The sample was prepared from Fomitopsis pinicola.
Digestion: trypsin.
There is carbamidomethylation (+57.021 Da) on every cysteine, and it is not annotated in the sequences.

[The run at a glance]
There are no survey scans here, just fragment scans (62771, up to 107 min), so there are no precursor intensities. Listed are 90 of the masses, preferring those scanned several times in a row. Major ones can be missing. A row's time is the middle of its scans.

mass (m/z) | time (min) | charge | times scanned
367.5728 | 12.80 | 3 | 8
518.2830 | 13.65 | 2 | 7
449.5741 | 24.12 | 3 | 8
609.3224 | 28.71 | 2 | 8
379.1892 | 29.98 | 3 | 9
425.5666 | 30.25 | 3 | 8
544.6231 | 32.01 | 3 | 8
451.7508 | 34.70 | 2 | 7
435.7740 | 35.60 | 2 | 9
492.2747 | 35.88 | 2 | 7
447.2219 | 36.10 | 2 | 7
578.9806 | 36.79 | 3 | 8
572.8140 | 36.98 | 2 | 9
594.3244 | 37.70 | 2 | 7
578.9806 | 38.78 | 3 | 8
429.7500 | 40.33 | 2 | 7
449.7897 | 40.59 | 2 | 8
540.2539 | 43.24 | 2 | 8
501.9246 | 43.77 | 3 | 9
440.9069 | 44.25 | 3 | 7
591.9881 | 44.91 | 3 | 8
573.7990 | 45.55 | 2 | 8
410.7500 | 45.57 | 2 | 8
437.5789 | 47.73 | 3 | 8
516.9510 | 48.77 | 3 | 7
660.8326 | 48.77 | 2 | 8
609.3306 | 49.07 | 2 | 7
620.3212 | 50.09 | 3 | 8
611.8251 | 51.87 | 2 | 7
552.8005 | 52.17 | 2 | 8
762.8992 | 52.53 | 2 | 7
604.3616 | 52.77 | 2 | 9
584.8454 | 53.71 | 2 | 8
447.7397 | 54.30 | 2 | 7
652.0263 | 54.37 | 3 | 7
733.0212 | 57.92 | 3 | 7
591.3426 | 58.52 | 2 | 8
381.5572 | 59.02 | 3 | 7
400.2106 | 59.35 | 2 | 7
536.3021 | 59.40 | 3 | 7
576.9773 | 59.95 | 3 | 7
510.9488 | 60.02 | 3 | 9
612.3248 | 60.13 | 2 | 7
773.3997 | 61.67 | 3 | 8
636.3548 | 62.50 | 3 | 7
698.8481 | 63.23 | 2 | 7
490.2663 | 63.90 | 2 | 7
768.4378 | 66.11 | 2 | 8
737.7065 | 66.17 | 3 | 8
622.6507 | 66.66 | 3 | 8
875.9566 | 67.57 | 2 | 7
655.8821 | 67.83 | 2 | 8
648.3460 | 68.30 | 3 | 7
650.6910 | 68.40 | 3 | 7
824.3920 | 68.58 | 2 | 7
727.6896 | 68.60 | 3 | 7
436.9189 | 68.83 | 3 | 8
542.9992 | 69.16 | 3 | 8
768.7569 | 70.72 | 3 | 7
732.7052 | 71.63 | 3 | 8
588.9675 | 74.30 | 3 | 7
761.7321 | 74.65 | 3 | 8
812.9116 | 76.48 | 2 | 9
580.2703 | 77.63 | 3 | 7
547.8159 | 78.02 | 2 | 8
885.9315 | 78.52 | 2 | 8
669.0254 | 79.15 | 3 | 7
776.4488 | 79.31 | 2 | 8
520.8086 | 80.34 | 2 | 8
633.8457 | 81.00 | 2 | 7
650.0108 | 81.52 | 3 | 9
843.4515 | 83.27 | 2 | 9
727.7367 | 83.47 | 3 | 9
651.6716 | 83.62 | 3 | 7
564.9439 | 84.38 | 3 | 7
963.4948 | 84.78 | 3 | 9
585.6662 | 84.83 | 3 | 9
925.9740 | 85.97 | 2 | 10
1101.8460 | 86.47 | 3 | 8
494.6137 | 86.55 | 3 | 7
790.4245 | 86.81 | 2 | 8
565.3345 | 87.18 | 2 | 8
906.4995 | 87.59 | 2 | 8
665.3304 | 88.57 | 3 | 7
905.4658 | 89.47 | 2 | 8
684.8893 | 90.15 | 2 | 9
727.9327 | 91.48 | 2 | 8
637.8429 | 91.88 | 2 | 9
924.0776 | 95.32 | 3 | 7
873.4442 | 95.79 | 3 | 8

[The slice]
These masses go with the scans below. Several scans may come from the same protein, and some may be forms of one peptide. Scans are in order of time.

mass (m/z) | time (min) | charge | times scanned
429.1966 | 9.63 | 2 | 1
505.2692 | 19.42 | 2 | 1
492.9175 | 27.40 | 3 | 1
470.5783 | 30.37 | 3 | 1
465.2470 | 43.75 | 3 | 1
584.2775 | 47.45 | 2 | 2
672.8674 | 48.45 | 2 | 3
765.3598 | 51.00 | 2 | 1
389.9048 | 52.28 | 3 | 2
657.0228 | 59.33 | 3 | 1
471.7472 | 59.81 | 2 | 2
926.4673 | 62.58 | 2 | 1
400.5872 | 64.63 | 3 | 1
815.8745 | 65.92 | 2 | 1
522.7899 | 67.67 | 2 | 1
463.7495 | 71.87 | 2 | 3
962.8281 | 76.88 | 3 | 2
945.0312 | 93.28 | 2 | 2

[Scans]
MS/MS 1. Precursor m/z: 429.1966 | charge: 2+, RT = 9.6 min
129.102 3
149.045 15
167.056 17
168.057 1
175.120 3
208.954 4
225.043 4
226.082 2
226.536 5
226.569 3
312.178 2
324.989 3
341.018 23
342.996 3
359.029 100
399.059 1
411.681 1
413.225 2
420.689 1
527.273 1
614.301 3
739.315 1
Match: ENSNTHR, 90%
Peak labels:
* 175.120 = y_1
* 614.301 = y_5
* 413.225 = y_3
* 312.178 = y_2
* 226.082 = b_2-H2O
* 420.689 = parent-NH3++
* 527.273 = y_4

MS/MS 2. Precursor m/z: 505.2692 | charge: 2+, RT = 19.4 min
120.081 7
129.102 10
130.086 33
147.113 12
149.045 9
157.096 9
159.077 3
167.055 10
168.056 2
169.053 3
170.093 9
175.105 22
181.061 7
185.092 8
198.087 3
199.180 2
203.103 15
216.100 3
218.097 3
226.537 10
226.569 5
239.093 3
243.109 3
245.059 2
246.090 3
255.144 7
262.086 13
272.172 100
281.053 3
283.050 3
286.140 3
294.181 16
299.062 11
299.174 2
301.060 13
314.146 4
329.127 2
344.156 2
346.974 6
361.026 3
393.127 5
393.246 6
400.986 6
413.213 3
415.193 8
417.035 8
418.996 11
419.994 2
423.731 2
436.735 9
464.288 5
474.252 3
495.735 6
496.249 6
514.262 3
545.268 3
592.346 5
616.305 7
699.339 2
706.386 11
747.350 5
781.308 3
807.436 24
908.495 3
Match: TTTNQAVFK, 99%
Peak labels:
* 130.086 = y_1-NH3
* 807.436 = y_7
* 175.105 = a_2
* 294.181 = y_2
* 203.103 = b_2
* 147.113 = y_1
* 706.386 = y_6
* 129.102 = y_1-H2O
* 415.193 = int. TNQA
* 185.092 = b_2-H2O
* 120.081 = F immonium
* 393.246 = y_3
* 592.346 = y_5
* 464.288 = y_4
* 314.146 = int. NQA
* 908.495 = y_8
* 286.140 = b_3-H2O
* 413.213 = int. NQAV
* 344.156 = int. TNQ
* 699.339 = b_7-NH3
* 299.174 = int. QAV
Looks chimeric with: NM(ox)MAASDPR, charge 2, m/z 504.72; its peaks: b_2 262.086, y_2 272.172, b_3 393.127, y_5 545.268, y_6 616.305, y_7 747.350

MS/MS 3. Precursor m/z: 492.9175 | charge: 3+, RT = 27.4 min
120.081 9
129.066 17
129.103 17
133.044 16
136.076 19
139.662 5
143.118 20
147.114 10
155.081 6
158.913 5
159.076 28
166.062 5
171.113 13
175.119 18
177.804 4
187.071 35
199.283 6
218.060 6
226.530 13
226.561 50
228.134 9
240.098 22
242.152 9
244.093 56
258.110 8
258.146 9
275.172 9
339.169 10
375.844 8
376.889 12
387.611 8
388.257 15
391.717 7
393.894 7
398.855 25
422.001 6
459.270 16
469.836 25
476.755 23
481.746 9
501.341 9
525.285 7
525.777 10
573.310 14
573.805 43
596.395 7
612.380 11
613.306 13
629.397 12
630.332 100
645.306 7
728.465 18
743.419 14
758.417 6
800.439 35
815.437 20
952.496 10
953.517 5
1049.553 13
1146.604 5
Match: LGCPPHGGGGIGLER, 99%
Peak labels:
* 573.805 = y_12++
* 476.755 = y_10++
* 815.437 = y_9
* 143.118 = a_2
* 175.119 = y_1
* 133.044 = C(cam) immonium
* 171.113 = b_2
* 1049.553 = y_11
* 952.496 = y_10
* 645.306 = y_13-NH3++
* 525.285 = y_11++
* 758.417 = y_8
* 1146.604 = y_12

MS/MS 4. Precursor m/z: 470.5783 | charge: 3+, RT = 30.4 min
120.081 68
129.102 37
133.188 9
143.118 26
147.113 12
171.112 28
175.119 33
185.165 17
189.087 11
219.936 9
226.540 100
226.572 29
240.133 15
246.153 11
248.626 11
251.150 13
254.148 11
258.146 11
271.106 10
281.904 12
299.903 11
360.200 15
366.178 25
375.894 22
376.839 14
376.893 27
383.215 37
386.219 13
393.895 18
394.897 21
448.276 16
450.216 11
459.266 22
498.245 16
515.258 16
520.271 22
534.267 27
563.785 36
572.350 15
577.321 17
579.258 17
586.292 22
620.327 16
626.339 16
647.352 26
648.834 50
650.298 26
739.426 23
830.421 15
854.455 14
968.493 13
Match: IHDPALLAEQM(ox)R, 99%
Peak labels:
* 175.119 = y_1
* 534.267 = b_5
* 647.352 = b_6
* 650.298 = y_5
* 366.178 = b_3
* 586.292 = y_5-CH4SO
* 579.258 = y_4
* 515.258 = y_4-CH4SO
* 251.150 = b_2
* 450.216 = y_3

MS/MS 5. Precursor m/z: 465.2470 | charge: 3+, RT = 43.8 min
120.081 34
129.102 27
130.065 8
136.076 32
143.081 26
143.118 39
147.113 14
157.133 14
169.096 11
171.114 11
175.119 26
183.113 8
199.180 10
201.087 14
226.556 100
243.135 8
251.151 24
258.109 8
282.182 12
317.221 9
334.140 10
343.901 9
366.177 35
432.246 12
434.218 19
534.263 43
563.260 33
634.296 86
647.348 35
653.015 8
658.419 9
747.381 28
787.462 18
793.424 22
Compared with scan 4, the neutral mass is about 15.99 Da lighter. Shared peaks include that scan's b_2, b_3, b_5, b_6 and y_1. Moved by the same mass: that scan's y_3 to 434.218, y_4 to 563.260, y_5 to 634.296.
Match: IHDPALLAEQMR, 99%
Peak labels:
* 634.296 = y_5
* 534.263 = b_5
* 647.348 = b_6
* 366.177 = b_3
* 563.260 = y_4
* 747.381 = y_6
* 175.119 = y_1
* 251.151 = b_2
* 434.218 = y_3
* 201.087 = int. AE
* 282.182 = int. PAL
* 169.096 = int. PA
* 258.109 = int. EQ

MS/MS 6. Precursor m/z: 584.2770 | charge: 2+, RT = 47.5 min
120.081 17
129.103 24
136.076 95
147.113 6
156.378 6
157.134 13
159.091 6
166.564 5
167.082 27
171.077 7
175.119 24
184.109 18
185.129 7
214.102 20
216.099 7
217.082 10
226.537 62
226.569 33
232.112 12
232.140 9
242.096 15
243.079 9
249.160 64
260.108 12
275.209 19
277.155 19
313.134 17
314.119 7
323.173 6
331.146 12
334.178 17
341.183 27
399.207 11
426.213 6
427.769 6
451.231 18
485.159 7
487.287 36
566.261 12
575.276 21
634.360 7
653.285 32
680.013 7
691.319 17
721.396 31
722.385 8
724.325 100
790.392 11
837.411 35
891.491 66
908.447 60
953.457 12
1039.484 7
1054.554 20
Match: QMAIASDFER, 99%
Peak labels:
* 724.325 = y_6
* 908.447 = y_8
* 837.411 = y_7
* 653.285 = y_5
* 175.119 = y_1
* 575.276 = parent-H2O++
* 451.231 = y_3
* 313.134 = b_3-H2O
* 120.081 = F immonium
* 242.096 = b_2-H2O
* 232.112 = a_2
* 331.146 = b_3
* 566.261 = y_4
* 260.108 = b_2
* 243.079 = b_2-NH3
* 1039.484 = y_9
* 314.119 = b_3-NH3
* 426.213 = b_4-H2O

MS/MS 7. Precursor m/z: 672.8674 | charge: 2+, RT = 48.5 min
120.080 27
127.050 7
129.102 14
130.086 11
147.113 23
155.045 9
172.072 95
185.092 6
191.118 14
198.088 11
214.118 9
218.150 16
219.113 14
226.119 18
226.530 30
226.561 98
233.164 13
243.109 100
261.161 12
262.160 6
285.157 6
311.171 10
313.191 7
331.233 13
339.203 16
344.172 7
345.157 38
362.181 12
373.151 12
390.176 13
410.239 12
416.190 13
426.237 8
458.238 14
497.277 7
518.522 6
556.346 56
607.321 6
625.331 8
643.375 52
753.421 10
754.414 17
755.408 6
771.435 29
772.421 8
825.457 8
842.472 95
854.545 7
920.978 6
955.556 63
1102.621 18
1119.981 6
Match: GNAFLAQSPQLAK, 99%
Peak labels:
* 243.109 = b_3
* 842.472 = y_8
* 172.072 = b_2
* 955.556 = y_9
* 556.346 = y_5
* 643.375 = y_6
* 771.435 = y_7
* 120.080 = F immonium
* 147.113 = y_1
* 226.119 = int. PQ
* 1102.621 = y_10
* 754.414 = y_7-NH3
* 339.203 = int. PQL
* 218.150 = y_2
* 219.113 = int. AF
* 191.118 = int. AF-CO
* 129.102 = y_1-H2O
* 331.233 = y_3
* 390.176 = b_4
* 233.164 = int. FL-CO
* 362.181 = a_4
* 261.161 = int. FL
* 410.239 = int. PQLA
* 373.151 = b_4-NH3
* 130.086 = y_1-NH3
* 753.421 = y_7-H2O
* 155.045 = b_2-NH3
* 426.237 = int. SPQL
* 185.092 = int. SP

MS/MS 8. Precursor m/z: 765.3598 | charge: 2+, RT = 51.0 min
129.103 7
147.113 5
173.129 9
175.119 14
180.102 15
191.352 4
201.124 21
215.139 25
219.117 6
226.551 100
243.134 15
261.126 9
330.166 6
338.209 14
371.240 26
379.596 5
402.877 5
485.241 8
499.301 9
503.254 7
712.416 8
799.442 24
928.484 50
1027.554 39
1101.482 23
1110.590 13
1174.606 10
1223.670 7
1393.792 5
Match: TVEVPSDSETFYR, 80%; something unlisted, 20%
Peak labels:
* 1101.482 = y_9
* 201.124 = b_2
* 175.119 = y_1
* 173.129 = a_2
* 330.166 = b_3
Looks chimeric with: EILM(ox)VESNVQPVR, charge 2, m/z 765.40; its peaks: b_2 243.134, y_3 371.240, y_4 499.301, b_4 503.254, y_7 799.442, y_8 928.484, y_9 1027.554

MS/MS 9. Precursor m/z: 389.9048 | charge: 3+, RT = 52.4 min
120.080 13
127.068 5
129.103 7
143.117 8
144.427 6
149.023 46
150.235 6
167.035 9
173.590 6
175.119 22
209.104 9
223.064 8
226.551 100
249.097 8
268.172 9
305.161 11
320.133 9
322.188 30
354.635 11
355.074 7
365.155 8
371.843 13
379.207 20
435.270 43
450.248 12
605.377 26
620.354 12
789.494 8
Match: LQHAIGILFR, 99%
Peak labels:
* 435.270 = y_3
* 322.188 = y_2
* 605.377 = y_5
* 175.119 = y_1
* 379.207 = b_3
* 120.080 = F immonium
* 450.248 = b_4
* 620.354 = b_6
* 305.161 = y_2-NH3
* 209.104 = int. HA
* 789.494 = y_7

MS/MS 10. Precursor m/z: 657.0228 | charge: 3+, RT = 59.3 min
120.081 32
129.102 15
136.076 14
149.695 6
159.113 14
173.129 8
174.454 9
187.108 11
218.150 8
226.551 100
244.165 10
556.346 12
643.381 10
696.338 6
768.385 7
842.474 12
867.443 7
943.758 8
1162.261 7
Against scan 7, this peptide measures about 624.33 Da heavier. Recurring here: scan 7's y_2, y_5, y_6 and y_8. Shifted by that mass: scan 7's b_3 to 867.443 (b_8 here).
Match: VSYFKGNAFLAQSPQLAK, 90%
Peak labels:
* 120.081 = F immonium
* 129.102 = y_1-H2O
* 136.076 = Y immonium
* 159.113 = a_2
* 556.346 = y_5
* 842.474 = y_8
* 187.108 = b_2
* 643.381 = y_6
* 218.150 = y_2
* 867.443 = b_8

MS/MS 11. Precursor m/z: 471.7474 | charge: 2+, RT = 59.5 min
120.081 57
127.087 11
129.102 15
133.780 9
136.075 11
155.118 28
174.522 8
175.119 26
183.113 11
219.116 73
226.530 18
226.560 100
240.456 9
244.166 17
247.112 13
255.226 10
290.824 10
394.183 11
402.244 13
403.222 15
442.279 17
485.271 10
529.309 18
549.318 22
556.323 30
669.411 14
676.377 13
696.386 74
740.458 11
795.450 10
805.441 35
Match: M(ox)VFFNLR, 99%
Peak labels:
* 696.386 = y_5
* 219.116 = a_2
* 120.081 = F immonium
* 175.119 = y_1
* 549.318 = y_4
* 402.244 = y_3
* 247.112 = b_2
* 394.183 = b_3
* 183.113 = b_2-CH4SO
* 795.450 = y_6
Looks chimeric with: RGGTLALAFSPIGR, charge 3, m/z 472.61; its peaks: y_4 442.279, y_5 529.309, b_6 556.323, b_7 669.411, y_6 676.377

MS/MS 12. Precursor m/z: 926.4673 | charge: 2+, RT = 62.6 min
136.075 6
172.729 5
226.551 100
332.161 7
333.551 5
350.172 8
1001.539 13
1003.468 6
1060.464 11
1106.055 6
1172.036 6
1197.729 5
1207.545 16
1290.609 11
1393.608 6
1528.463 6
Match: TFTLVECPSGTGQVISR, 60%; something unlisted, 40%
Peak labels:
* 1001.539 = y_10
* 1290.609 = y_12
* 350.172 = b_3
* 332.161 = b_3-H2O

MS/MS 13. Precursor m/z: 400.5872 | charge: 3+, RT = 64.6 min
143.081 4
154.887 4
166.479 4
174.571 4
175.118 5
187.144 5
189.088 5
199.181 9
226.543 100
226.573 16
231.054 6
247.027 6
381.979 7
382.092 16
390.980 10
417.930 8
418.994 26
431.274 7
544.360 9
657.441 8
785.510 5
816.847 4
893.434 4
Match: STLLQILAGKR, 90%
Peak labels:
* 544.360 = y_5
* 657.441 = y_6
* 431.274 = y_4
* 175.118 = y_1
* 785.510 = y_7
* 189.088 = b_2

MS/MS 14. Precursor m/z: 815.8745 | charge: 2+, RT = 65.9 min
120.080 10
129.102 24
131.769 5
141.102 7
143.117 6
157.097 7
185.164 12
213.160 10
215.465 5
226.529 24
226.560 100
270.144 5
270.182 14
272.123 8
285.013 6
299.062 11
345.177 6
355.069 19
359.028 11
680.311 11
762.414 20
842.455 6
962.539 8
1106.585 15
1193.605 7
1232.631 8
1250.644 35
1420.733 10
Match: GVDPASM(ox)DSYLNAFK, 60%; something unlisted, 40%
Peak labels:
* 129.102 = a_2
* 680.311 = y_12++
* 120.080 = F immonium
* 272.123 = b_3
* 157.097 = b_2
* 842.455 = y_7

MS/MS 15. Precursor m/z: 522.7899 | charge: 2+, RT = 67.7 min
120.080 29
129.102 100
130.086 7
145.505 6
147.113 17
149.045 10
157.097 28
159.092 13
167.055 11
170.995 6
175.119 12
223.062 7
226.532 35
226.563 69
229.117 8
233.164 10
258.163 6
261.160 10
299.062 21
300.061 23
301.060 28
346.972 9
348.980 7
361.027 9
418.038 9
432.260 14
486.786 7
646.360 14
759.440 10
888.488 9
Match: GVELDVWVK, 99%
Peak labels:
* 129.102 = a_2
* 157.097 = b_2
* 147.113 = y_1
* 646.360 = y_5
* 432.260 = y_3
* 159.092 = W immonium
* 759.440 = y_6
* 888.488 = y_7
* 130.086 = y_1-NH3

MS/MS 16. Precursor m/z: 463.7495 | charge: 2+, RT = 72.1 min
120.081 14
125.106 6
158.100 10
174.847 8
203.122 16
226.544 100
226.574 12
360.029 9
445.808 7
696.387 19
Match: MVFFNLR, 60%; something unlisted, 40%
Peak labels:
* 696.387 = y_5
* 203.122 = a_2
* 120.081 = F immonium

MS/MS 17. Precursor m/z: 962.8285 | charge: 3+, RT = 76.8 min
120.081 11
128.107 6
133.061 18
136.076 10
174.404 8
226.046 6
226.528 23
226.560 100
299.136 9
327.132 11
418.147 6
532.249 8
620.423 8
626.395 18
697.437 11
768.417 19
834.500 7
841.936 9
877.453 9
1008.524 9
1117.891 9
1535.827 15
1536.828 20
Match: no peptide assigned

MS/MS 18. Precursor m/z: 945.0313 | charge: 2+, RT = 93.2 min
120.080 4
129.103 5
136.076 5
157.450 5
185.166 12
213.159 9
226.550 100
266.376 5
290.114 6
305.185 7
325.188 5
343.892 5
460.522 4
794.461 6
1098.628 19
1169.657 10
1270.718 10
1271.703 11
Match: LVGSYVTAPLNWAVITGK, 90%
Peak labels:
* 1098.628 = y_10
* 185.166 = a_2
* 1169.657 = y_11
* 1270.718 = y_12
* 213.159 = b_2
* 305.185 = y_3
* 325.188 = int. PLN
* 129.103 = y_1-H2O
* 136.076 = Y immonium

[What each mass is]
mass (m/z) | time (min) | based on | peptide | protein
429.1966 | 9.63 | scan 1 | ENSNTHR | Aspartate--tRNA ligase, cytoplasmic (S8EJ70)
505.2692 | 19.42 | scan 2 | TTTNQAVFK | Aspartate--tRNA ligase, cytoplasmic (S8EJ70)
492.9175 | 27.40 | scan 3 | LGCPPHGGGGIGLER | Aspartate--tRNA ligase, cytoplasmic (S8EJ70)
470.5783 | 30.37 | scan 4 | IHDPALLAEQM(ox)R | Aspartate--tRNA ligase, cytoplasmic (S8EJ70)
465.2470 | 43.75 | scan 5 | IHDPALLAEQMR | Aspartate--tRNA ligase, cytoplasmic (S8EJ70)
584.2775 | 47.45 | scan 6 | QMAIASDFER | Aspartate--tRNA ligase, cytoplasmic (S8EJ70)
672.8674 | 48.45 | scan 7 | GNAFLAQSPQLAK | Aspartate--tRNA ligase, cytoplasmic (S8EJ70)
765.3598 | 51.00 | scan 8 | TVEVPSDSETFYR (uncertain) | ABC transporter domain-containing protein (S8E848), if the peptide is right
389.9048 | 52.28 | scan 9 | LQHAIGILFR | Aspartate--tRNA ligase, cytoplasmic (S8EJ70)
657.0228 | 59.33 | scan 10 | VSYFKGNAFLAQSPQLAK | Aspartate--tRNA ligase, cytoplasmic (S8EJ70)
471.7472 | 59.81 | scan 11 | M(ox)VFFNLR | Aspartate--tRNA ligase, cytoplasmic (S8EJ70)
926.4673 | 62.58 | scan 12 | TFTLVECPSGTGQVISR (uncertain) | Ca3427-like PBP 2 domain-containing protein (S8EDX5), if the peptide is right
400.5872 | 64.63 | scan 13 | STLLQILAGKR | ABC transporter domain-containing protein (S8E848)
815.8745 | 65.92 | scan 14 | GVDPASM(ox)DSYLNAFK (uncertain) | Aspartate--tRNA ligase, cytoplasmic (S8EJ70), if the peptide is right
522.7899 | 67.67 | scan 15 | GVELDVWVK | Uncharacterized protein (S8FWT1)
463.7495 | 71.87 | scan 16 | MVFFNLR (uncertain) | Aspartate--tRNA ligase, cytoplasmic (S8EJ70), if the peptide is right
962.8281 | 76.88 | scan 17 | unknown | -
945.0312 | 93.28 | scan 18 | LVGSYVTAPLNWAVITGK | Ca3427-like PBP 2 domain-containing protein (S8EDX5)

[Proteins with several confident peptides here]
- Scans 1, 2, 3, 4, 5, 6, 7, 9, 10 and 11: 9 peptides of Aspartate--tRNA ligase, cytoplasmic (FOMPIDRAFT_1014148, S8EJ70, Fomitopsis schrenkii). These scans cover residues 116-122, 234-252, 282-309, 320-326, 480-491 and 509-523 of its 549 residues. Scans 14 and 16 may belong here too.